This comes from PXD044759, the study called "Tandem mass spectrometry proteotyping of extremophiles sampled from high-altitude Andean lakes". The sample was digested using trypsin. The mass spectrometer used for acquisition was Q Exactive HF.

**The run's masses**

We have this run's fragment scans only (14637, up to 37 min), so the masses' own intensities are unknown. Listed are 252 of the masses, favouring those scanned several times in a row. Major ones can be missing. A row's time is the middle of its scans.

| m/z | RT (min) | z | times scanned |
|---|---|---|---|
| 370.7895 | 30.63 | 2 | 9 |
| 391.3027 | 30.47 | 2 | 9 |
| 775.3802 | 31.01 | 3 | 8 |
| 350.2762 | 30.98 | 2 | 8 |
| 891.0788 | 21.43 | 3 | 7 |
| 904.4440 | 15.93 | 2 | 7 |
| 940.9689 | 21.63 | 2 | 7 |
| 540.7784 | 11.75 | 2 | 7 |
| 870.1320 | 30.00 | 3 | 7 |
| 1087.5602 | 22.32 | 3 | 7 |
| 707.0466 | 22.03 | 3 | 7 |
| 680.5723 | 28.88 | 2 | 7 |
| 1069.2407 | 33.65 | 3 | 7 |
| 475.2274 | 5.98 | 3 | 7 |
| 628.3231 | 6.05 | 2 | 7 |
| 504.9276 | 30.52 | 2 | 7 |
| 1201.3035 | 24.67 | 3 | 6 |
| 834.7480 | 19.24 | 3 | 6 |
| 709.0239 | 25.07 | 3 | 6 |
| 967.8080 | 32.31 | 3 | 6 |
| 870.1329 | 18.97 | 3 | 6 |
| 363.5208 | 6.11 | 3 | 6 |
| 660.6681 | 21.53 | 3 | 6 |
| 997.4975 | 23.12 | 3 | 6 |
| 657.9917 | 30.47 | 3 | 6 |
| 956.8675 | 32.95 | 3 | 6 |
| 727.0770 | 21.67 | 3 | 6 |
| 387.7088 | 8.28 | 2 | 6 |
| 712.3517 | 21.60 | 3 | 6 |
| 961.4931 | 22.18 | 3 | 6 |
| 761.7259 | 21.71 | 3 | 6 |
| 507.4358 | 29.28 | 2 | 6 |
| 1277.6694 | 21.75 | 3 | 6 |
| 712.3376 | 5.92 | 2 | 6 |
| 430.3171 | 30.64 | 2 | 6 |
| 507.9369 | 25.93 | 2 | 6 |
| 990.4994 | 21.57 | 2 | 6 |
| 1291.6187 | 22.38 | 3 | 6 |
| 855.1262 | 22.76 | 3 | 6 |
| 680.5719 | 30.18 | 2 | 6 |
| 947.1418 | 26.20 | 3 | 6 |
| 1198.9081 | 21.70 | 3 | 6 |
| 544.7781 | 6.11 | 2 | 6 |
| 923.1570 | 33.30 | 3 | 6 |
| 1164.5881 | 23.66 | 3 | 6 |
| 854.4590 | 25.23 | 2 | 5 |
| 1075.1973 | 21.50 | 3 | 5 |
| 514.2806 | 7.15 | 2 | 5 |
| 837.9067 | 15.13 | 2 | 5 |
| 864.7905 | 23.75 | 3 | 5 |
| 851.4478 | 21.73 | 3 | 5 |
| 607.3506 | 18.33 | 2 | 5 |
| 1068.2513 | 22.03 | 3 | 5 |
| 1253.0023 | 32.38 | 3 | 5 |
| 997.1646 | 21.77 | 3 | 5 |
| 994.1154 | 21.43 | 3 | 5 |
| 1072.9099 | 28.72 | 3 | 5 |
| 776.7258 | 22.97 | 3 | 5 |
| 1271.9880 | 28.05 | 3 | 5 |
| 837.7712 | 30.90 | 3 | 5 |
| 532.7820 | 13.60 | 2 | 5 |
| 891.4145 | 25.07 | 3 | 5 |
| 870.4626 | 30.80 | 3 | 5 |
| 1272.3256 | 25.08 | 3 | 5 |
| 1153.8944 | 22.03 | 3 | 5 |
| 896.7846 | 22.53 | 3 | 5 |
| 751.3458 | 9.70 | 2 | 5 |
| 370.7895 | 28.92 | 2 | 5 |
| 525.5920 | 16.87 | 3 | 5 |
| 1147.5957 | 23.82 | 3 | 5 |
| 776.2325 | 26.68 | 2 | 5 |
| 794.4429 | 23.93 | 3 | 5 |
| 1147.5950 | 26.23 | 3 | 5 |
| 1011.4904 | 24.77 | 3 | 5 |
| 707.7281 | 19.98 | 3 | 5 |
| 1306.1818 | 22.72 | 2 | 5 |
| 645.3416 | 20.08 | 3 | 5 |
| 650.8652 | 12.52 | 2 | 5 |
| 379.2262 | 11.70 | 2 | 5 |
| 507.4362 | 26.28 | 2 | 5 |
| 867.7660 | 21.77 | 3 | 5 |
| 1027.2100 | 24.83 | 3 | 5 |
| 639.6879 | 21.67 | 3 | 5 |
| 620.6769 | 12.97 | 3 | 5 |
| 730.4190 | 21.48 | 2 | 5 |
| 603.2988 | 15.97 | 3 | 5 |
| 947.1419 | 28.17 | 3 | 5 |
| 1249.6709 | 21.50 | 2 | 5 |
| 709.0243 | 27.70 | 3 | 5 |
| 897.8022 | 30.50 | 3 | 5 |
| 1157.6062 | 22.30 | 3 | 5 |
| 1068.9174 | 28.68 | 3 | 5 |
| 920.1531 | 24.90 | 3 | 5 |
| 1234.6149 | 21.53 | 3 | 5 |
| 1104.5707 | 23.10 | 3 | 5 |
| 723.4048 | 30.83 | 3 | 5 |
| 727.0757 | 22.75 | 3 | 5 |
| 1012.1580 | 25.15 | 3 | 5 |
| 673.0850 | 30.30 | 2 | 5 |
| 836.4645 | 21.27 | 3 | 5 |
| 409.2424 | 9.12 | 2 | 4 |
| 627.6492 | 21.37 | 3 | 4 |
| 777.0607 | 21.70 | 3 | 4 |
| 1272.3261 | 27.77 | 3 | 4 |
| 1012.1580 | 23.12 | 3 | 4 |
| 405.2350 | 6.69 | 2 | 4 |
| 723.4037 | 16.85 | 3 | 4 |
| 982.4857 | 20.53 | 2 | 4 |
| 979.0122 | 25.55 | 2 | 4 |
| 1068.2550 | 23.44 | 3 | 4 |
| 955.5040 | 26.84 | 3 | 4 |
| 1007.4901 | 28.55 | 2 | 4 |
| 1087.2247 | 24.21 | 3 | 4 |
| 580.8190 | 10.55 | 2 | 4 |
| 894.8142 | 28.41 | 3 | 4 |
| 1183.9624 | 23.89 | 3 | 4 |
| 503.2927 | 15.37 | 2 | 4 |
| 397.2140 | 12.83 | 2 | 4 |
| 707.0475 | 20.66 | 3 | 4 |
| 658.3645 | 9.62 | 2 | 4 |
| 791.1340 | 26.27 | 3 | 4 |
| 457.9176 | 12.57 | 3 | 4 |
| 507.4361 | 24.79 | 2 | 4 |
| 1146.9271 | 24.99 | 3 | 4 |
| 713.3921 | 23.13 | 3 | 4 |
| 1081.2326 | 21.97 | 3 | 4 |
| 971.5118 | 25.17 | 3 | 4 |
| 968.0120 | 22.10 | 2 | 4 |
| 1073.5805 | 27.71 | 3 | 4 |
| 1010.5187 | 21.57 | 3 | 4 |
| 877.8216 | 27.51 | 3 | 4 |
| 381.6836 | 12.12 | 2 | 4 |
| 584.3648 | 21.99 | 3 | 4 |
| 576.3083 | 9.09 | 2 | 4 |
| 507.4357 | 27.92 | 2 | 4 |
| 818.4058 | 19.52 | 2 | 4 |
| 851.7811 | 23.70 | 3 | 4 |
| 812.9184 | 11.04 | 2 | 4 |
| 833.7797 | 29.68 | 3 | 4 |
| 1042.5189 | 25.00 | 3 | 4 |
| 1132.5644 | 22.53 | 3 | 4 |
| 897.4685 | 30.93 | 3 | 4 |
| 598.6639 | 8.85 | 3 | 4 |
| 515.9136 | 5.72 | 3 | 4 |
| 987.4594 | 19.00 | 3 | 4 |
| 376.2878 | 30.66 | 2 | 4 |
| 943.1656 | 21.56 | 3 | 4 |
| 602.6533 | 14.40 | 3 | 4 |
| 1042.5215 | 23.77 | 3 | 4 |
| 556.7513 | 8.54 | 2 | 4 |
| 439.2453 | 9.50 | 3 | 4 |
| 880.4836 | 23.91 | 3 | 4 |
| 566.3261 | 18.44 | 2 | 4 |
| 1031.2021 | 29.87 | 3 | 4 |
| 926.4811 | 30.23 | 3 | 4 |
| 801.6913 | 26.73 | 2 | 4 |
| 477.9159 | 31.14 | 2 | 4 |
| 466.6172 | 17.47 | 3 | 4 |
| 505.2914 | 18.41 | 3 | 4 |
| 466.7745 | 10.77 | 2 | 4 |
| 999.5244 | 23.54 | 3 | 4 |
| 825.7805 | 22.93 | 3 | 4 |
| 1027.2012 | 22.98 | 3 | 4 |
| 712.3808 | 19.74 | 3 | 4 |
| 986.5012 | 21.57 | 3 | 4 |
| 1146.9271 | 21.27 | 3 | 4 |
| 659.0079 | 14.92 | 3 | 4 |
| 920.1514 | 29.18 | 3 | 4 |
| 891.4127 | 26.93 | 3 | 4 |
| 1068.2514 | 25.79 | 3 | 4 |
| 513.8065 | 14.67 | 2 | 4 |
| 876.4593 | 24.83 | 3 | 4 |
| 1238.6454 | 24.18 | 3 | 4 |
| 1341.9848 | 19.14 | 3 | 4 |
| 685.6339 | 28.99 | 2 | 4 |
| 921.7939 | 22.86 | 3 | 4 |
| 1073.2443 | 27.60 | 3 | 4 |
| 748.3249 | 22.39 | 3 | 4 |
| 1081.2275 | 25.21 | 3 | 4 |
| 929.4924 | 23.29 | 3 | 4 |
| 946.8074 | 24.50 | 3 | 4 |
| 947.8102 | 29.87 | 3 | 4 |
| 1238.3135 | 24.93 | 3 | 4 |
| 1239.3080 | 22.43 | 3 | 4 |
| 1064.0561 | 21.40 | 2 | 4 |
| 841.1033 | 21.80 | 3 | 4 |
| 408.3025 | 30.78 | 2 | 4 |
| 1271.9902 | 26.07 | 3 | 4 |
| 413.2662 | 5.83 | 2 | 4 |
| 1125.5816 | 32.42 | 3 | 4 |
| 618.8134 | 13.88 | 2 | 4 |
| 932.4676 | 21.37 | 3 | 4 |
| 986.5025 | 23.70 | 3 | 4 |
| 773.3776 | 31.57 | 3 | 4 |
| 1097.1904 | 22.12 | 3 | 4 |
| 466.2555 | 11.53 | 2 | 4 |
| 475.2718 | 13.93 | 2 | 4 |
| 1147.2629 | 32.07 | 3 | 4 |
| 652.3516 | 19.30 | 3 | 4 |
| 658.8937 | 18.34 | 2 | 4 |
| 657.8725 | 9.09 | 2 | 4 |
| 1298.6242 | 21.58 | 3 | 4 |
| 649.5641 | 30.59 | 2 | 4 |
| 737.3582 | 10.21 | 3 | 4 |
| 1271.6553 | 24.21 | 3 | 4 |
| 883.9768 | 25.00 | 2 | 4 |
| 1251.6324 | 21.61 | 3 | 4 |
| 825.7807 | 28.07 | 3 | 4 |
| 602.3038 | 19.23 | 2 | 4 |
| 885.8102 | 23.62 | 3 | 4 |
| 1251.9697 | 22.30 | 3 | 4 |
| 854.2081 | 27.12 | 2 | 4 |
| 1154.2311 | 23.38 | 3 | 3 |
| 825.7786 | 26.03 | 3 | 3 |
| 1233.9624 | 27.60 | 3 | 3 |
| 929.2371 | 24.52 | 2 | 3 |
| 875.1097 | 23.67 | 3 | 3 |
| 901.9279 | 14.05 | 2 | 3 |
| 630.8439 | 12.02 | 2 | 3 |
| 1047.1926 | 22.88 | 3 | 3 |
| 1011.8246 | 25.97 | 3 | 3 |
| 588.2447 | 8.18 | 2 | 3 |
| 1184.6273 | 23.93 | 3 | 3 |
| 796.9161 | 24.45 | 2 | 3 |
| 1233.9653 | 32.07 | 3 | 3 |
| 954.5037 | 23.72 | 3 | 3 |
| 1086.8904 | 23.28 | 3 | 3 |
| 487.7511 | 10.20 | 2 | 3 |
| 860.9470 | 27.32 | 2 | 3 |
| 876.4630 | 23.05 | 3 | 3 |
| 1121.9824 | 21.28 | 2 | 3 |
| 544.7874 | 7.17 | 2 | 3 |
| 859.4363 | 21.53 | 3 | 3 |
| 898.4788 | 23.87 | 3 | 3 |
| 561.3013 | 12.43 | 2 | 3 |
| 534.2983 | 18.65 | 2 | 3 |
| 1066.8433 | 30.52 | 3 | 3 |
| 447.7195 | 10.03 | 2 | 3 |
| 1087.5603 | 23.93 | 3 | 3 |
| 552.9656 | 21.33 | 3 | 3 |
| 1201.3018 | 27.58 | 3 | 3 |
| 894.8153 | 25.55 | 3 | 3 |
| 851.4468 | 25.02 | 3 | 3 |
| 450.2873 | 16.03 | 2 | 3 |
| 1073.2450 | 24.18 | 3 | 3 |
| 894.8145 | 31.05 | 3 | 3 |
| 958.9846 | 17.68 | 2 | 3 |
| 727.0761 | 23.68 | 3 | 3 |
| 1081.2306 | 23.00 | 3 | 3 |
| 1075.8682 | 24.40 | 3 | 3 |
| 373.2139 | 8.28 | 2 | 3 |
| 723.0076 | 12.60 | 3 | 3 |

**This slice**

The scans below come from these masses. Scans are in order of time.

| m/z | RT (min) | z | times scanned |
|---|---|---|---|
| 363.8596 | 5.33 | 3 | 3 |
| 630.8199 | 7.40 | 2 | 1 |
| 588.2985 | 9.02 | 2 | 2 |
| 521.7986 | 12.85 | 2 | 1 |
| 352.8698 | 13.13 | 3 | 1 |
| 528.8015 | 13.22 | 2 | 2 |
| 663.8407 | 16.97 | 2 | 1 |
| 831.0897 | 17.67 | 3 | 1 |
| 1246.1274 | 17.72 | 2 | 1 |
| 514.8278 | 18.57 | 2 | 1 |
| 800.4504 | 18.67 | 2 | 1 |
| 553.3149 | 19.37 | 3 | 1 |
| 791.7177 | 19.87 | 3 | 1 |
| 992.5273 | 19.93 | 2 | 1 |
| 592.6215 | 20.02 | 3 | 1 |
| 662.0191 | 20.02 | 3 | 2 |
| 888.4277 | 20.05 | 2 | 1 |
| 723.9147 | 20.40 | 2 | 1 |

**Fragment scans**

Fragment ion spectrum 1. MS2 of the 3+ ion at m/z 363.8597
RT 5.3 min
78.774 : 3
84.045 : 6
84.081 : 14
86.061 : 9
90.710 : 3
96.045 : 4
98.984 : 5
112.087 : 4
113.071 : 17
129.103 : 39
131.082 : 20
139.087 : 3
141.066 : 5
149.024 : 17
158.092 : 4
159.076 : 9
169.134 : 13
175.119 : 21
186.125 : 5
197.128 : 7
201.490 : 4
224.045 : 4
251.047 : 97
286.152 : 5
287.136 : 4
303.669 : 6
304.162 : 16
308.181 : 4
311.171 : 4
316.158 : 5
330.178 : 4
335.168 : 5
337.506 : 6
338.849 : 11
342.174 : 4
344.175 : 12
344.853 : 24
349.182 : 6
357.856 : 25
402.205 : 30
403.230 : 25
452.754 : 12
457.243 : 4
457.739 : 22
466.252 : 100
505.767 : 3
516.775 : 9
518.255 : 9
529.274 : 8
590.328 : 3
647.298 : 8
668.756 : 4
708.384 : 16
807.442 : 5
Best hit: GTKREDVER 0.95
Explained peaks:
84.045,imm. E-H2O
84.081,imm. K-NH3
112.087,imm. R-NH3
131.082,a2
141.066,b2-H2O
158.092,y1-NH3
159.076,b2
175.119,y1
286.152,y2-H2O
287.136,y2-NH3
304.162,y2
311.171,y7+++
335.168,b6-H2O++
344.175,b6++
344.853,y8+++
357.856,p-H2O+++
402.205,y6++
403.230,y3
457.243,y7-H2O++
457.739,y7-NH3++
466.252,y7++
516.775,y8++
518.255,y4
529.274,internal KRED
647.298,y5

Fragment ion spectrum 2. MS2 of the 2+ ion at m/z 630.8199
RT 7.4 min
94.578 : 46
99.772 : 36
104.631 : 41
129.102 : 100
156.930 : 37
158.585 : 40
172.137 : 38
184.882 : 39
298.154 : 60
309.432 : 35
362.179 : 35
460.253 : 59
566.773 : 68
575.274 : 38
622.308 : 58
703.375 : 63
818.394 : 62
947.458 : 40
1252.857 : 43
Best hit: KWQDKDGVER 0.98
Explained peaks:
298.154,b2-NH3
460.253,y4
566.773,y9++
575.274,y5
622.308,p-NH3++
703.375,y6
818.394,y7

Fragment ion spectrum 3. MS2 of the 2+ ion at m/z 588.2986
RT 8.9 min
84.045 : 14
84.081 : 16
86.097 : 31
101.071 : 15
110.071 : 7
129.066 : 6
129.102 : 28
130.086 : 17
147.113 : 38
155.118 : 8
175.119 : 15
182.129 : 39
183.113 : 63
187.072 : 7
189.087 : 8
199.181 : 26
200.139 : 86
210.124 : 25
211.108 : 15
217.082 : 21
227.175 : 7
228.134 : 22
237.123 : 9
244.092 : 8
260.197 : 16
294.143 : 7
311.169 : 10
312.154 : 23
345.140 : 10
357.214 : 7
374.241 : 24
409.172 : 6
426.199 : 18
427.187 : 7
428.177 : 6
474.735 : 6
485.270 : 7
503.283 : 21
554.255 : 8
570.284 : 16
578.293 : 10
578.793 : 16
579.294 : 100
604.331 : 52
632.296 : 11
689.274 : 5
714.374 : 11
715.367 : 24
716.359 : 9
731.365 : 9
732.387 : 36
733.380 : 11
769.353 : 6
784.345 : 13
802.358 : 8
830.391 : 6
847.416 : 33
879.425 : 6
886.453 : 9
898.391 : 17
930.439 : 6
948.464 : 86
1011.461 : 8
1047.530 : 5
Best hit: QVTDQTENLK 0.99
Explained peaks:
84.045,imm. E-H2O
84.081,imm. K-NH3
86.097,imm. L/I
101.071,a1
129.102,y1-H2O
130.086,y1-NH3
147.113,y1
189.087,internal TD-CO
200.139,a2
210.124,b2-H2O
211.108,b2-NH3
217.082,internal TD
228.134,b2
244.092,internal DQ
260.197,y2
311.169,b3-H2O
312.154,b3-NH3
345.140,internal TDQ
357.214,y3-NH3
374.241,y3
426.199,b4-H2O
427.187,b4-NH3
474.735,y8++
485.270,y4-H2O
503.283,y4
554.255,b5-H2O
579.294,p-H2O++
604.331,y5
714.374,y6-H2O
715.367,y6-NH3
732.387,y6
784.345,b7-H2O
802.358,b7
830.391,y7-NH3
847.416,y7
898.391,b8-H2O
948.464,y8
1047.530,y9

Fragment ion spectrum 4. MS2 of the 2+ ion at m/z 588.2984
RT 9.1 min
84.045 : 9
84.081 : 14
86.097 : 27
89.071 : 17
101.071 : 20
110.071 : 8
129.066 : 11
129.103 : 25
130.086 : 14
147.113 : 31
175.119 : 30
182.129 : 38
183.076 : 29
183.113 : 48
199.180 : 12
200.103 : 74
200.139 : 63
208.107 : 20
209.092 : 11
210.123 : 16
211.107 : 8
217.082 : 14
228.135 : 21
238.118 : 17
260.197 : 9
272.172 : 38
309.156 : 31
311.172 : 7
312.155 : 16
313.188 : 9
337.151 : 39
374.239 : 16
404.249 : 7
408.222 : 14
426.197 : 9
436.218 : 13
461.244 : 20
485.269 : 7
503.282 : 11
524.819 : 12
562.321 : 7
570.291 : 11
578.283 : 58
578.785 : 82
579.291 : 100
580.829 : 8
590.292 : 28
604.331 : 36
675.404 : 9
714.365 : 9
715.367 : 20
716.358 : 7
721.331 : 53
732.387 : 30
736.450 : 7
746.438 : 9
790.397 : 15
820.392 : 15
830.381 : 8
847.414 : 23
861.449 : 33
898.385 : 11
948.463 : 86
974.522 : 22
Same precursor as scan 3 and at about the same time. The peaks in common include scan 3's y1, y2, y3, y4, y5, y6, y7 and y8.
Best hit: QVTDQTENLK 0.99
Explained peaks:
84.045,imm. E-H2O
84.081,imm. K-NH3
86.097,imm. L/I
101.071,a1
129.103,y1-H2O
130.086,y1-NH3
147.113,y1
200.139,a2
210.123,b2-H2O
211.107,b2-NH3
228.135,b2
260.197,y2
311.172,b3-H2O
312.155,b3-NH3
374.239,y3
426.197,b4-H2O
485.269,y4-H2O
503.282,y4
579.291,p-H2O++
604.331,y5
715.367,y6-NH3
732.387,y6
830.381,y7-NH3
847.414,y7
898.385,b8-H2O
948.463,y8

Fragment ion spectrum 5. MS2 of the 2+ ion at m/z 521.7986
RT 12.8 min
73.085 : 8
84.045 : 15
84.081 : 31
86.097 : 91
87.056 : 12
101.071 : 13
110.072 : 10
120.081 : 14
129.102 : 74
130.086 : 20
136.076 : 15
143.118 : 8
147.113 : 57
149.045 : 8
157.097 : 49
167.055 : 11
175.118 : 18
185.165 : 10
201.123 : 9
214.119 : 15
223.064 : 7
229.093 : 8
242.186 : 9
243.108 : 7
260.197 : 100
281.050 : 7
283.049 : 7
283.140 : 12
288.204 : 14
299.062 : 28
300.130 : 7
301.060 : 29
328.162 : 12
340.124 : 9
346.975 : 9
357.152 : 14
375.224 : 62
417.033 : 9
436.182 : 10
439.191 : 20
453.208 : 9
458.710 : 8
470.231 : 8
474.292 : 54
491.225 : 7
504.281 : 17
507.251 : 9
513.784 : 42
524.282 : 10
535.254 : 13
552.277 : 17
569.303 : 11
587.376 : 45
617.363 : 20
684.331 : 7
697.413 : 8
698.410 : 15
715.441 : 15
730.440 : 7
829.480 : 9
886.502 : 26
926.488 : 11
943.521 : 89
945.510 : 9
Best hit: VGGNQLVDLK 0.99
Explained peaks:
84.045,imm. Q-NH3
84.081,imm. K-NH3
86.097,imm. L/I
87.056,imm. N
101.071,imm. Q
129.102,a2
130.086,y1-NH3
147.113,y1
157.097,b2
214.119,b3
229.093,internal GGN
242.186,y2-H2O
243.108,internal NQ
260.197,y2
300.130,internal GNQ
328.162,b4
357.152,internal GGNQ
375.224,y3
439.191,b5-NH3
474.292,y4
552.277,b6-NH3
569.303,b6
587.376,y5
698.410,y6-NH3
715.441,y6
829.480,y7
886.502,y8
926.488,y9-NH3
943.521,y9

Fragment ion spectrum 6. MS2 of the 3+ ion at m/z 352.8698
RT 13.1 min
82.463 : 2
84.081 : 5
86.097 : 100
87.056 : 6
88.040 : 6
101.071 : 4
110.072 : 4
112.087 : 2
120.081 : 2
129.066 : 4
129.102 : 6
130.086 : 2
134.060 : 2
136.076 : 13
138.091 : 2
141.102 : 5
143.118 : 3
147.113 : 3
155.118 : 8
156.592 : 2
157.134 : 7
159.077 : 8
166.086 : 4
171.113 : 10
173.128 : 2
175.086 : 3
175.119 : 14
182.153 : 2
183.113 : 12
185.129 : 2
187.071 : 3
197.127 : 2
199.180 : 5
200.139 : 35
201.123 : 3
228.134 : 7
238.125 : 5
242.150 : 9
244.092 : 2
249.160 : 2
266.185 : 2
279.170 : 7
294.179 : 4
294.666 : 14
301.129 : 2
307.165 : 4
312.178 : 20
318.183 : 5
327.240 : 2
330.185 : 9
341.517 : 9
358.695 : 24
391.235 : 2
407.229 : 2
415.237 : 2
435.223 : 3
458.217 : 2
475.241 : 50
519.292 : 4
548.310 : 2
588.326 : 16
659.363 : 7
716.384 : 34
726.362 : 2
Best hit: NLIGAIYHR 0.99
Explained peaks:
86.097,imm. L/I
87.056,a1
101.071,internal GA-CO
110.072,imm. H
112.087,imm. R-NH3
129.066,internal GA
136.076,imm. Y
143.118,internal IG-CO
156.592,y2++
157.134,internal AI-CO
171.113,internal IG
175.119,y1
185.129,internal AI
200.139,a2
228.134,b2
238.125,y3++
242.150,internal IGA
294.666,y4++
301.129,internal YH
312.178,y2
330.185,y5++
358.695,y6++
415.237,y7++
458.217,y3-NH3
475.241,y3
588.326,y4
659.363,y5
716.384,y6

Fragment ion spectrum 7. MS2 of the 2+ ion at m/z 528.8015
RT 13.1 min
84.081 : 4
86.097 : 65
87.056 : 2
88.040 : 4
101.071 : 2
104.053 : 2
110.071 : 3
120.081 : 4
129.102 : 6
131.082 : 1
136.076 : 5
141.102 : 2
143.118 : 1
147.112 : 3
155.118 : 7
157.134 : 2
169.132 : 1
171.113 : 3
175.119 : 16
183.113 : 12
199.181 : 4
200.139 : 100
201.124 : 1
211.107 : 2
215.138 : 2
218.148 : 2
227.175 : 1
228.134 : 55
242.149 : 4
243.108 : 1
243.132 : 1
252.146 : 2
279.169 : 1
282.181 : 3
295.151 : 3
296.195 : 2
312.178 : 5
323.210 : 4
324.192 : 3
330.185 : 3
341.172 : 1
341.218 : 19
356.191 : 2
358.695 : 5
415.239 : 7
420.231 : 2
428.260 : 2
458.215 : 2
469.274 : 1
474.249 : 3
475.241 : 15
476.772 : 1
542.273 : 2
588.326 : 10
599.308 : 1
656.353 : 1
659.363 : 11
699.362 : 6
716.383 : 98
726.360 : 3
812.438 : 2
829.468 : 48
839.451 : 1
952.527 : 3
Same neutral mass as scan 6, at another charge and at about the same time. Shared peaks include that scan's y2, y3, y4, y5, y5++, y6, y6++ and y7++.
Best hit: NLIGAIYHR 0.99
Explained peaks:
86.097,imm. L/I
87.056,a1
110.071,imm. H
136.076,imm. Y
143.118,internal IG-CO
171.113,internal IG
175.119,y1
199.181,internal LI-CO
200.139,a2
211.107,b2-NH3
227.175,internal LI
228.134,b2
242.149,internal IGA
295.151,y2-NH3
312.178,y2
323.210,b3-H2O
324.192,b3-NH3
330.185,y5++
341.218,b3
358.695,y6++
415.239,y7++
458.215,y3-NH3
469.274,b5
475.241,y3
588.326,y4
659.363,y5
699.362,y6-NH3
716.383,y6
812.438,y7-NH3
829.468,y7

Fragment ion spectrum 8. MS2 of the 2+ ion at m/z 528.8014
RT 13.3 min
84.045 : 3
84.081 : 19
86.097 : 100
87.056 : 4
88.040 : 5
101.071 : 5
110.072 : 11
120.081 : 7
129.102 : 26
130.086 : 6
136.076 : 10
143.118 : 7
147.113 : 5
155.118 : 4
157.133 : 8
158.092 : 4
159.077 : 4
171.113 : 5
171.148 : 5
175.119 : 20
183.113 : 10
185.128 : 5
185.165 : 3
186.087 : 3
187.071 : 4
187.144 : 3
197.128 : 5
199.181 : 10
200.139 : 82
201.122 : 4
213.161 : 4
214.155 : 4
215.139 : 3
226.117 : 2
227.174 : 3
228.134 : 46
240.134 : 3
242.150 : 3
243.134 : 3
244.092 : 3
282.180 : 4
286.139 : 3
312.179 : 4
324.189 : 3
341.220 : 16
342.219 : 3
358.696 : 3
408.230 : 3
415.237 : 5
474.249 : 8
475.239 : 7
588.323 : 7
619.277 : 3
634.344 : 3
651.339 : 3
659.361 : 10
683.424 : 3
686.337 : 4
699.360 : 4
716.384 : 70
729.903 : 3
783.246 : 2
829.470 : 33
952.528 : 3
The same precursor as scan 7 and at about the same time. The peaks in common include scan 7's y2, y3, y4, y5, y6, y6++, y7 and y7++.
Best hit: NLIGAIYHR 0.99
Explained peaks:
86.097,imm. L/I
87.056,a1
110.072,imm. H
136.076,imm. Y
143.118,internal IG-CO
157.133,internal AI-CO
158.092,y1-NH3
171.113,internal IG
175.119,y1
185.128,internal AI
199.181,internal LI-CO
200.139,a2
227.174,internal LI
228.134,b2
242.150,internal IGA
312.179,y2
324.189,b3-NH3
341.220,b3
358.696,y6++
415.237,y7++
475.239,y3
588.323,y4
659.361,y5
699.360,y6-NH3
716.384,y6
829.470,y7

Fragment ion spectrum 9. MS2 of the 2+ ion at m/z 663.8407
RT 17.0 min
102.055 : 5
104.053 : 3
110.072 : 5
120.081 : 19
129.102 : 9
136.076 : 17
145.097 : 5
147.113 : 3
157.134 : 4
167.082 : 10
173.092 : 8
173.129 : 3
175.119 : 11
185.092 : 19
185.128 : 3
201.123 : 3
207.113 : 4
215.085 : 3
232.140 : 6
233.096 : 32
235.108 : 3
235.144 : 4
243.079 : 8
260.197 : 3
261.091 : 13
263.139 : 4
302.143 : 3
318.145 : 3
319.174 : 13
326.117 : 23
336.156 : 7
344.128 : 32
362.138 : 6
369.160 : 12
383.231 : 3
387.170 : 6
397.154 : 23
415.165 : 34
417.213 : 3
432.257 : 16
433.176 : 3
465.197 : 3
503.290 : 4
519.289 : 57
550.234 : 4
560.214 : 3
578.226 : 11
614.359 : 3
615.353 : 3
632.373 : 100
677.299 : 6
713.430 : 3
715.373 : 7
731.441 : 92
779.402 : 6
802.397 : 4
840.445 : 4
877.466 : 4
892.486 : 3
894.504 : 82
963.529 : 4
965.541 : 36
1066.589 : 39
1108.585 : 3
Best hit: EMTAYVLSLSGR 0.99
Explained peaks:
102.055,a1
104.053,imm. M
136.076,imm. Y
145.097,internal TA-CO
173.092,internal TA
173.129,internal LS-CO
175.119,y1
201.123,internal LS
207.113,internal AY-CO
232.140,y2
233.096,a2
235.108,internal AY
235.144,internal YV-CO
243.079,b2-H2O
261.091,b2
263.139,internal YV
302.143,y3-NH3
318.145,internal TAY-H2O
319.174,y3
336.156,internal TAY
344.128,b3-H2O
362.138,b3
415.165,b4-H2O
432.257,y4
433.176,b4
519.289,y5
578.226,b5-H2O
614.359,y6-H2O
632.373,y6
677.299,b6-H2O
713.430,y7-H2O
731.441,y7
894.504,y8
965.541,y9
1066.589,y10

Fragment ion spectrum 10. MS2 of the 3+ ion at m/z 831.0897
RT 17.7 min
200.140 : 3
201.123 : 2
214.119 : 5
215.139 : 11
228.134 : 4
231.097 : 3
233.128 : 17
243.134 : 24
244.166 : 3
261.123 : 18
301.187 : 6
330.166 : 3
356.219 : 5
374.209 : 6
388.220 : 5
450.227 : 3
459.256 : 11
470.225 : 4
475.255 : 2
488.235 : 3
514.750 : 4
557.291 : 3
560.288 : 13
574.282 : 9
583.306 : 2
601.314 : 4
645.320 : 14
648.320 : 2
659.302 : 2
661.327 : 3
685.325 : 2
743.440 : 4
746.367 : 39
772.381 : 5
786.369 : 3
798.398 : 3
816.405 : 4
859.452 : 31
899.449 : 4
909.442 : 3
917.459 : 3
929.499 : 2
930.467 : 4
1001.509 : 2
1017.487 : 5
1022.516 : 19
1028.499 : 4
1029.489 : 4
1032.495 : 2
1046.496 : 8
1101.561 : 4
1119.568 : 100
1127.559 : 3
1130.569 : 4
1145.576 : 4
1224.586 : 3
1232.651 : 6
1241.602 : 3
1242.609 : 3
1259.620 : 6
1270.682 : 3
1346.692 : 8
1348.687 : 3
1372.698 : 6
Best hit: IELSSASQTEVNLPYITADASGPK 0.99
Explained peaks:
200.140,internal NL-CO
201.123,internal LS
214.119,internal VN
215.139,a2
228.134,internal NL
231.097,internal TE
233.128,internal PY-CO
243.134,b2
244.166,y2
261.123,internal PY
301.187,y3
330.166,internal ELS
356.219,b3
374.209,internal LPY
388.220,y4
459.256,y5
475.255,internal PYIT
560.288,y11++
574.282,y6
583.306,b6-H2O
601.314,b6
645.320,y7
746.367,y8
798.398,b8-H2O
816.405,b8
859.452,y9
899.449,b9-H2O
917.459,b9
1022.516,y10
1028.499,b10-H2O
1046.496,b10
1101.561,y11-H2O
1119.568,y11
1127.559,b11-H2O
1145.576,b11
1232.651,y12
1241.602,b12-H2O
1242.609,b12-H2O isotope
1259.620,b12
1346.692,y13
1372.698,b13

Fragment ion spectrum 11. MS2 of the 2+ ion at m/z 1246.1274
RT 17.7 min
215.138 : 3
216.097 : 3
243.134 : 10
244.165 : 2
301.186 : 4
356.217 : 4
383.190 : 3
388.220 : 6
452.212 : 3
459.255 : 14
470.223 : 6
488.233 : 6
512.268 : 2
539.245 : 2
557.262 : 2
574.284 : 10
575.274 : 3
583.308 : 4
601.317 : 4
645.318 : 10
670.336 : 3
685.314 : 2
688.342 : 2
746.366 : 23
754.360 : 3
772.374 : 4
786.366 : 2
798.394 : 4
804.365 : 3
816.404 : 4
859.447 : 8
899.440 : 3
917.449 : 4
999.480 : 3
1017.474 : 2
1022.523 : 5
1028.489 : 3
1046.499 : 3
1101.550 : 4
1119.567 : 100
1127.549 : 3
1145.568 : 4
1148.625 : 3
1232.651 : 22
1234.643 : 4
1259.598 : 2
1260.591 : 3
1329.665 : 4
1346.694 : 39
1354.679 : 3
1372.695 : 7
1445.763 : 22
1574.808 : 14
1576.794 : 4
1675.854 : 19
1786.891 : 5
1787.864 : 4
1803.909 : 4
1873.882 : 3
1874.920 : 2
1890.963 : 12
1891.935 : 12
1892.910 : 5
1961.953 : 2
The same neutral mass as scan 10, at another charge and at about the same time. Recurring here: scan 10's y6, y7, y8, y9, y10, y11, y12 and y13.
Best hit: IELSSASQTEVNLPYITADASGPK 0.99
Explained peaks:
215.138,a2
216.097,internal SQ
243.134,b2
244.165,y2
301.186,y3
356.217,b3
388.220,y4
459.255,y5
512.268,b5-H2O
557.262,y6-NH3
574.284,y6
583.308,b6-H2O
601.317,b6
645.318,y7
670.336,b7-H2O
746.366,y8
798.394,b8-H2O
816.404,b8
859.447,y9
899.440,b9-H2O
917.449,b9
1022.523,y10
1028.489,b10-H2O
1046.499,b10
1101.550,y11-H2O
1119.567,y11
1127.549,b11-H2O
1145.568,b11
1232.651,y12
1259.598,b12
1260.591,b12 isotope
1329.665,y13-NH3
1346.694,y13
1354.679,b13-H2O
1372.695,b13
1445.763,y14
1574.808,y15
1675.854,y16
1786.891,y17-NH3
1803.909,y17

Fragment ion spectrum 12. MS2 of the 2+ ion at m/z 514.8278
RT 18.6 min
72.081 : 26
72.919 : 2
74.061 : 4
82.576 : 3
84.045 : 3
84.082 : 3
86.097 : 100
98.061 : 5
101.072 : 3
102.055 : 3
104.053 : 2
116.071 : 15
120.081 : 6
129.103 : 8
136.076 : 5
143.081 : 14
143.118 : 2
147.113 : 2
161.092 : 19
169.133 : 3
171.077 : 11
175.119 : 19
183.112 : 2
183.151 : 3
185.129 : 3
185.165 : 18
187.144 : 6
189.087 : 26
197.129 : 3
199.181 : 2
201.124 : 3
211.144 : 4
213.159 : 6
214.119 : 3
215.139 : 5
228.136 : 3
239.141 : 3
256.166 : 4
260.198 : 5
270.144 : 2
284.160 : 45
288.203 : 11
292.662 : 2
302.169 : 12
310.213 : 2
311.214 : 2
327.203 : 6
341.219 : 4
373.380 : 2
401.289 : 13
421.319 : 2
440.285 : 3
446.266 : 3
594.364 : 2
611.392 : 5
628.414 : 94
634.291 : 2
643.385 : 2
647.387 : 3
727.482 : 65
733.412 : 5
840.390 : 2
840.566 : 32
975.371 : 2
Best hit: STIVNLLLR 0.50; else STLVNLLLR 0.50
The I/L forms fit the peaks equally well.
Explained peaks for the first candidate:
72.081,imm. V
74.061,imm. T
86.097,imm. L/I
161.092,a2
171.077,b2-H2O
175.119,y1
185.165,internal IV-CO
187.144,internal TI-CO
189.087,b2
197.129,internal TI-H2O
213.159,internal IV
214.119,internal VN
215.139,internal TI
228.136,internal NL
284.160,b3-H2O
288.203,y2
302.169,b3
327.203,internal IVN
341.219,internal NLL
401.289,y3
440.285,internal IVNL
611.392,y5-NH3
628.414,y5
727.482,y6
840.566,y7

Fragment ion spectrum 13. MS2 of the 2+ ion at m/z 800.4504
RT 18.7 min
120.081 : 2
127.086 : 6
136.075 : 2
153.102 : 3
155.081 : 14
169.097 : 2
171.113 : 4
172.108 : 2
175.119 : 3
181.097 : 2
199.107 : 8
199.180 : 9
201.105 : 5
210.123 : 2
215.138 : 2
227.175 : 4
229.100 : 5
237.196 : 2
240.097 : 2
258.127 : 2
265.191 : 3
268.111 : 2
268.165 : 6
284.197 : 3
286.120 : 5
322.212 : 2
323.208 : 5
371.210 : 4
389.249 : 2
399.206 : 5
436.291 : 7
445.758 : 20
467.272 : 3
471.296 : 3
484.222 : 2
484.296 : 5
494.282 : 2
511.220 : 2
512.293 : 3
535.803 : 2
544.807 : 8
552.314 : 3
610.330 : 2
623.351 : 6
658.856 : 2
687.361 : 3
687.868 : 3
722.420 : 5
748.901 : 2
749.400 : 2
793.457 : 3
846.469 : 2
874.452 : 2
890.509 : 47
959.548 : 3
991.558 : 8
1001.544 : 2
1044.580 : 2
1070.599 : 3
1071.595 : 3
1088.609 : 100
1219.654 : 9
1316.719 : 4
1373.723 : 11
Best hit: LLGPMPTPAVAYLTR 0.99
Explained peaks:
127.086,internal GP-CO
136.075,imm. Y
155.081,internal GP
169.097,internal PA
171.113,internal LG
175.119,y1
181.097,internal PT-H2O
199.107,internal PT
199.180,a2
201.105,internal PM-CO
215.138,internal LT
227.175,b2
229.100,internal PM
268.165,internal LGP
284.197,b3
286.120,internal GPM
389.249,y3
399.206,internal LGPM
445.758,y8++
484.296,a5
494.282,b5-H2O
512.293,b5
535.803,y10-H2O++
544.807,y10++
552.314,y4
610.330,y11++
623.351,y5
658.856,y12++
687.361,y13++
687.868,y13++ isotope
722.420,y6
793.457,y7
890.509,y8
991.558,y9
1070.599,y10-H2O
1071.595,y10-H2O isotope
1088.609,y10
1219.654,y11
1373.723,y13

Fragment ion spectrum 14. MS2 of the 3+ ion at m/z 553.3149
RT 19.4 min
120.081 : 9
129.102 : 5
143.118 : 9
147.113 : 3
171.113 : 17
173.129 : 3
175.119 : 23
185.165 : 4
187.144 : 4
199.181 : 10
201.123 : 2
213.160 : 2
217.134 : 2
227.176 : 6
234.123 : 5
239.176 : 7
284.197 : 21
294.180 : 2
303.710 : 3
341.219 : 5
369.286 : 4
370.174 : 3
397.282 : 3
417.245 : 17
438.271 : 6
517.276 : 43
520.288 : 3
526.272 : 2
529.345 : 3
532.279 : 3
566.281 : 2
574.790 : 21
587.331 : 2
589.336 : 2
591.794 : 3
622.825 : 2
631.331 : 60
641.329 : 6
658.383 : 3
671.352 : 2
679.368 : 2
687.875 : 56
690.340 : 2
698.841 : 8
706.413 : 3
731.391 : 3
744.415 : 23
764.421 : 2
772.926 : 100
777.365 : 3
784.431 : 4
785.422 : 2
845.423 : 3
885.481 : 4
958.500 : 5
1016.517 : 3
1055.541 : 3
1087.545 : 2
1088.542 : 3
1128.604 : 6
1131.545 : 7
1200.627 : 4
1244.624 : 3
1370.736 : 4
Best hit: IGLLLDMTLRDIER 0.99
Explained peaks:
143.118,a2
171.113,b2
175.119,y1
199.181,internal LL-CO
227.176,internal LL
284.197,b3
369.286,a4
397.282,b4
417.245,y3
517.276,y8++
566.281,y9-NH3++
574.790,y9++
622.825,y10-NH3++
631.331,y10++
671.352,y5-NH3
687.875,y11++
744.415,y12++
772.926,y13++
784.431,y6-NH3
885.481,y7-NH3
1016.517,y8-NH3
1131.545,y9-NH3
1244.624,y10-NH3

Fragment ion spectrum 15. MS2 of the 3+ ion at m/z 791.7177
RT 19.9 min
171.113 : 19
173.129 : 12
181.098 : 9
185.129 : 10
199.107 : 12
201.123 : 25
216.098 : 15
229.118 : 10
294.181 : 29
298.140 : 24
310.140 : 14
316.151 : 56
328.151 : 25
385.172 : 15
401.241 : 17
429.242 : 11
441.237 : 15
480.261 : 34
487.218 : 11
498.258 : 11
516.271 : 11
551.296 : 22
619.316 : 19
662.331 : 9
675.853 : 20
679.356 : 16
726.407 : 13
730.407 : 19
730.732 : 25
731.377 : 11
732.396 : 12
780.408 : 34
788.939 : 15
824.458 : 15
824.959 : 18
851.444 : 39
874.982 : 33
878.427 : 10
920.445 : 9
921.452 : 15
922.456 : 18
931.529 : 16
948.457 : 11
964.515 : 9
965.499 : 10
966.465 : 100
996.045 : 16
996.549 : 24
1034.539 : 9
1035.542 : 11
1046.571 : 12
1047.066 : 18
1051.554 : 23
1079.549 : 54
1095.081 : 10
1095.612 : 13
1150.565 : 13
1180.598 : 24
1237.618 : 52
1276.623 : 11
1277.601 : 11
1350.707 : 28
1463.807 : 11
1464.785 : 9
Best hit: LSDLSSQFSNNTLDATQAWFK 0.99
Explained peaks:
173.129,a2
201.123,b2
216.098,internal SQ
229.118,internal DL
294.181,y2
298.140,b3-H2O
316.151,b3
401.241,a4
429.242,b4
480.261,y3
498.258,b5-H2O
516.271,b5
551.296,y4
662.331,y5-NH3
679.356,y5
780.408,y6
851.444,y7
878.427,b8
920.445,y16-H2O++
948.457,y8-H2O
966.465,y8
1079.549,y9
1180.598,y10
1276.623,y11-H2O
1277.601,y11-NH3

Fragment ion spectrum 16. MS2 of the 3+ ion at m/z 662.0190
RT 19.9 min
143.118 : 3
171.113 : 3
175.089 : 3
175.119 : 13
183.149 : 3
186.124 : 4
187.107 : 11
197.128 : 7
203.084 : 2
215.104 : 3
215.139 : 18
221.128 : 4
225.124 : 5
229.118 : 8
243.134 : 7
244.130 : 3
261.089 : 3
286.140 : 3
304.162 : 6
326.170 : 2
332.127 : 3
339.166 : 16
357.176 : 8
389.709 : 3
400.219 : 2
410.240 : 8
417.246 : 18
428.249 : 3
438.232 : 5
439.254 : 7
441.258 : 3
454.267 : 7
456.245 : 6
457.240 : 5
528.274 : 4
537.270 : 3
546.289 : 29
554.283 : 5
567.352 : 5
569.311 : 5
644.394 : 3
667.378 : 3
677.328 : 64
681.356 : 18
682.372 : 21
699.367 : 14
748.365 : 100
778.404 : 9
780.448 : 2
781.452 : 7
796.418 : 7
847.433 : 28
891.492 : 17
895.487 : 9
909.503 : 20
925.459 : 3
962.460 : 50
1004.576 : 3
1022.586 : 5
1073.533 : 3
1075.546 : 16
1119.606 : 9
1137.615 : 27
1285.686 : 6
Best hit: ELNVKDPLLDVAMELER 0.99
Explained peaks:
143.118,internal VA-CO
171.113,internal VA
175.089,internal AM-CO
175.119,y1
187.107,internal DV-CO
203.084,internal AM
215.104,internal DV
215.139,a2
225.124,b2-H2O
229.118,internal LD
243.134,b2
244.130,internal KD
261.089,internal ME
286.140,internal DVA
304.162,y2
326.170,internal DPL
332.127,internal AME
339.166,y5++
357.176,b3
389.709,b7-H2O++
400.219,y3-NH3
417.246,y3
428.249,a4
438.232,b4-H2O
439.254,internal DPLL
454.267,internal KDPL
456.245,b4
457.240,internal NVKD
528.274,y4-H2O
546.289,y4
569.311,b10++
677.328,y5
681.356,b6-H2O
699.367,b6
748.365,y6
778.404,b7-H2O
796.418,b7
847.433,y7
891.492,b8-H2O
909.503,b8
962.460,y8
1004.576,b9-H2O
1022.586,b9
1075.546,y9
1119.606,b10-H2O
1137.615,b10
1285.686,y11

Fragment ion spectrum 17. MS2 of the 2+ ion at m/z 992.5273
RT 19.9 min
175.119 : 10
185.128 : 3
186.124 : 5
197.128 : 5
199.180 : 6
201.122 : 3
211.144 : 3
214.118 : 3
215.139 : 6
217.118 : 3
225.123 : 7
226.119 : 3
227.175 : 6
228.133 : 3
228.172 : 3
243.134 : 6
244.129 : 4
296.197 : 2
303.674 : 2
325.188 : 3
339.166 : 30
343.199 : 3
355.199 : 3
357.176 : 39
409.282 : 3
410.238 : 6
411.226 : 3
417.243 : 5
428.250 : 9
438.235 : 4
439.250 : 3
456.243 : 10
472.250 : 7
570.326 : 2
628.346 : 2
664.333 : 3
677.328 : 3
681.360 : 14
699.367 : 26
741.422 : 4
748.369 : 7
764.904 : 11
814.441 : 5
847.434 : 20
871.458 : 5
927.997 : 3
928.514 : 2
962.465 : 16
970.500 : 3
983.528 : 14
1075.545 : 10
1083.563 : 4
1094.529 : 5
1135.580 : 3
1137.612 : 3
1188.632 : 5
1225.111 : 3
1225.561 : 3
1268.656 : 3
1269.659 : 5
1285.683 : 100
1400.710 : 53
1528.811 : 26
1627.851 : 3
The same neutral mass as scan 16, at another charge and at about the same time. Shared peaks include that scan's y1, y3, y5, y6, y7, y8, y9 and y11.
Best hit: ELNVKDPLLDVAMELER 0.99
Explained peaks:
175.119,y1
186.124,internal NV-CO
199.180,internal LL-CO
211.144,internal PL
214.118,internal NV
215.139,a2
225.123,b2-H2O
227.175,internal LL
228.133,internal LN
228.172,internal VK
243.134,b2
244.129,internal KD
339.166,b3-H2O
343.199,internal VKD
357.176,b3
417.243,y3
428.250,a4
438.235,b4-H2O
456.243,b4
677.328,y5
681.360,b6-H2O
699.367,b6
748.369,y6
764.904,y13++
814.441,y14++
847.434,y7
871.458,y15++
927.997,y16++
962.465,y8
983.528,p-H2O++
1075.545,y9
1137.612,b10
1188.632,y10
1268.656,y11-NH3
1285.683,y11
1400.710,y12
1528.811,y13

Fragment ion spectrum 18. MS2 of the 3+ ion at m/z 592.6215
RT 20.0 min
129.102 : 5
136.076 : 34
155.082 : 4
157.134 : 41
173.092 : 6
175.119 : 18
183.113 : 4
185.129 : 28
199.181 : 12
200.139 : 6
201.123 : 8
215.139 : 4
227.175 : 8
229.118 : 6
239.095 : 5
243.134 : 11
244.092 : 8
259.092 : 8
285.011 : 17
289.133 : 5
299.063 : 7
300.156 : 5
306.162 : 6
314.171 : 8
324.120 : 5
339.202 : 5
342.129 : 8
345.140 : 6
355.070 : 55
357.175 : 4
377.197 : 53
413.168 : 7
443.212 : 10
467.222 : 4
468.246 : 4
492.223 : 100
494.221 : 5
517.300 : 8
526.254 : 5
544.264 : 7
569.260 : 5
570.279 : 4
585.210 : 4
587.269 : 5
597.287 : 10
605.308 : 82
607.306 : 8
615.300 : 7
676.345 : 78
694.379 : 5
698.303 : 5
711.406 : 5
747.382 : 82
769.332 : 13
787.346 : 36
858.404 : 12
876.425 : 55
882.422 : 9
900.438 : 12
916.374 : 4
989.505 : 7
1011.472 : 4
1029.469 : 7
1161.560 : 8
Best hit: ALEETAGDIEAAIDAMR 0.99
Explained peaks:
155.082,internal TA-H2O
157.134,a2
173.092,internal TA
175.119,y1
185.129,b2
201.123,internal DI-CO
215.139,internal LE-CO
229.118,internal DI
243.134,internal LE
244.092,internal AGD
259.092,internal EE
289.133,y2-NH3
300.156,internal AID
306.162,y2
314.171,b3
345.140,internal TAGD
357.175,internal AGDI
377.197,y3
443.212,b4
492.223,y4
526.254,b5-H2O
544.264,b5
597.287,b6-H2O
605.308,y5
615.300,b6
676.345,y6
747.382,y7
769.332,b8-H2O
787.346,b8
876.425,y8
882.422,b9-H2O
900.438,b9
989.505,y9
1011.472,b10-H2O
1029.469,b10
1161.560,y11

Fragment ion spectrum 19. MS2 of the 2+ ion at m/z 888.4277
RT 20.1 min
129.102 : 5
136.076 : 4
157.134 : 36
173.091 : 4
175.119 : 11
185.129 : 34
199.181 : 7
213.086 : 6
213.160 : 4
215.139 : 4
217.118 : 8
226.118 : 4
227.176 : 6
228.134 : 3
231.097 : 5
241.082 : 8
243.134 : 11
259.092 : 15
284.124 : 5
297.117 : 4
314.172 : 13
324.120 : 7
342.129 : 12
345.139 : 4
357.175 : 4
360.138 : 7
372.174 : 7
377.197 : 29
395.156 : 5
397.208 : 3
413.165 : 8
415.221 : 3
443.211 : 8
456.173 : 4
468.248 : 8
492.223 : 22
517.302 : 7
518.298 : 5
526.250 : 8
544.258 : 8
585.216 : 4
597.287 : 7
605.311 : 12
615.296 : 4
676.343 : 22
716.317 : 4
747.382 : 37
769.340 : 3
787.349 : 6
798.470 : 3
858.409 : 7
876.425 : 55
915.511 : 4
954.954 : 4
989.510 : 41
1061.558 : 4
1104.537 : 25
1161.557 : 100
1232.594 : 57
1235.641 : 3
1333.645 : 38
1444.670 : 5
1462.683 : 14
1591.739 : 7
Same neutral mass as scan 18, in a different charge state and at about the same time. Recurring here: scan 18's y3, y4, y5, y6, y7, y8, y9 and y11.
Best hit: ALEETAGDIEAAIDAMR 0.99
Explained peaks:
157.134,a2
173.091,internal TA
175.119,y1
185.129,b2
213.086,internal ET-H2O
215.139,internal LE-CO
231.097,internal ET
241.082,internal EE-H2O
243.134,internal LE
259.092,internal EE
314.172,b3
342.129,internal EET-H2O
345.139,internal TAGD
357.175,internal AGDI
360.138,internal EET
372.174,internal LEE
377.197,y3
415.221,a4
443.211,b4
492.223,y4
526.250,b5-H2O
544.258,b5
597.287,b6-H2O
605.311,y5
615.296,b6
676.343,y6
747.382,y7
769.340,b8-H2O
787.349,b8
858.409,y8-H2O
876.425,y8
989.510,y9
1104.537,y10
1161.557,y11
1232.594,y12
1333.645,y13
1444.670,y14-H2O
1462.683,y14
1591.739,y15

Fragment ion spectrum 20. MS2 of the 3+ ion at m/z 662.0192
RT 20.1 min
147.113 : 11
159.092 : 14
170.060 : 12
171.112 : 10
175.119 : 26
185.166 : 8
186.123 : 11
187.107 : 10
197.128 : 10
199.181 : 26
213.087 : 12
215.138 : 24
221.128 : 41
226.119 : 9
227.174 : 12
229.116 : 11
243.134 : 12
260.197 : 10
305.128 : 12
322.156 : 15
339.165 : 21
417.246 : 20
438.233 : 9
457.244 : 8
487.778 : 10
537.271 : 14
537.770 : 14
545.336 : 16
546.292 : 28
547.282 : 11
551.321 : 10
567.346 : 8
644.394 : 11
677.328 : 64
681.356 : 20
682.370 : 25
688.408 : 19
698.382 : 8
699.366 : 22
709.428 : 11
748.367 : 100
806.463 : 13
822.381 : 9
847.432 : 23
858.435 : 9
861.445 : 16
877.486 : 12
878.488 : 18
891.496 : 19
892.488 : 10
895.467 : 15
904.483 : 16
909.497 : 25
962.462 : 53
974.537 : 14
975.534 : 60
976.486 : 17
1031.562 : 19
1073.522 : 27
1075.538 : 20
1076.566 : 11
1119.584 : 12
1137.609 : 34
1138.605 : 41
The same precursor as scan 16 and at about the same time. Recurring here: that scan's y3, y4, y5, y5++, y6, y7, y8 and y9.
Best hit: ELNVKDPLLDVAMELER 0.99
Explained peaks:
171.112,internal VA
175.119,y1
199.181,internal LL-CO
213.087,internal DP
215.138,a2
227.174,internal LL
229.116,internal LD
243.134,b2
339.165,y5++
417.246,y3
438.233,b4-H2O
457.244,internal NVKD
546.292,y4
677.328,y5
681.356,b6-H2O
699.366,b6
748.367,y6
847.432,y7
891.496,b8-H2O
892.488,b8-NH3
909.497,b8
962.462,y8
1075.538,y9
1137.609,b10
1138.605,b10 isotope

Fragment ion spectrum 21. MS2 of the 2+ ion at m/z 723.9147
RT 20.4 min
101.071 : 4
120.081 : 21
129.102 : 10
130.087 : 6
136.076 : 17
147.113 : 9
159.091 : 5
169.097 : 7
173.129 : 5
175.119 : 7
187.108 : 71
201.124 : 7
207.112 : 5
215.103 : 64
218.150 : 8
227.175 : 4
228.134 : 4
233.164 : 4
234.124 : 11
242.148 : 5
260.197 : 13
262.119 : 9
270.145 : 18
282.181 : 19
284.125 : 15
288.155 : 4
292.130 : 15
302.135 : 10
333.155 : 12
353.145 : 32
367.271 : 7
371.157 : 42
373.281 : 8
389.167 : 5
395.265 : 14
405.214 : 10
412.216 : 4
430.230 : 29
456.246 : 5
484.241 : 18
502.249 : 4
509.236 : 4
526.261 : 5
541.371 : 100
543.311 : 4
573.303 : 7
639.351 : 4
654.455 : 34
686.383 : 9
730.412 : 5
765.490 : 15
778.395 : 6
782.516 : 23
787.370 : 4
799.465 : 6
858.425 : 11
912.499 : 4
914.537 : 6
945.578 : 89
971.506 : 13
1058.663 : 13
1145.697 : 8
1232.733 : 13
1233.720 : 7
Best hit: DVSSIYQIPALLK 0.99
Explained peaks:
101.071,imm. Q
129.102,y1-H2O
130.087,y1-NH3
136.076,imm. Y
147.113,y1
169.097,internal PA
173.129,internal SI-CO
187.108,a2
201.124,internal SI
215.103,b2
227.175,internal LL
242.148,internal QI
260.197,y2
270.145,internal SSI-H2O
282.181,internal IPA
284.125,b3-H2O
288.155,internal SSI
292.130,internal YQ
302.135,b3
371.157,b4-H2O
373.281,y3
389.167,b4
395.265,internal IPAL
405.214,internal IYQ
484.241,b5-H2O
502.249,b5
541.371,y5
654.455,y6
765.490,y7-NH3
782.516,y7
945.578,y8
1058.663,y9
1145.697,y10
1232.733,y11

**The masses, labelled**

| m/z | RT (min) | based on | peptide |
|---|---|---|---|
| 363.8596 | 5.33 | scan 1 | GTKREDVER |
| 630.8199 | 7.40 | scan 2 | KWQDKDGVER |
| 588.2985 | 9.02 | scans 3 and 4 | QVTDQTENLK |
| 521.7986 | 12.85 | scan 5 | VGGNQLVDLK |
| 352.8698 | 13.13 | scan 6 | NLIGAIYHR |
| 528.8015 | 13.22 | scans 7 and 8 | NLIGAIYHR |
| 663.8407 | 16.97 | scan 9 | EMTAYVLSLSGR |
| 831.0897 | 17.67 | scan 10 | IELSSASQTEVNLPYITADASGPK |
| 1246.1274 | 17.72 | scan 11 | IELSSASQTEVNLPYITADASGPK |
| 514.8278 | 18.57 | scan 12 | STIVNLLLR (I or L uncertain) |
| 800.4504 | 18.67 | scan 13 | LLGPMPTPAVAYLTR |
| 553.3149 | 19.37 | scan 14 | IGLLLDMTLRDIER |
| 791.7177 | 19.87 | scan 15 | LSDLSSQFSNNTLDATQAWFK |
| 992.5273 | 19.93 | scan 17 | ELNVKDPLLDVAMELER |
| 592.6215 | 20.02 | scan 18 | ALEETAGDIEAAIDAMR |
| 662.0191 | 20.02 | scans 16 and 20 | ELNVKDPLLDVAMELER |
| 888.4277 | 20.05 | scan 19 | ALEETAGDIEAAIDAMR |
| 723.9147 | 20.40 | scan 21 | DVSSIYQIPALLK |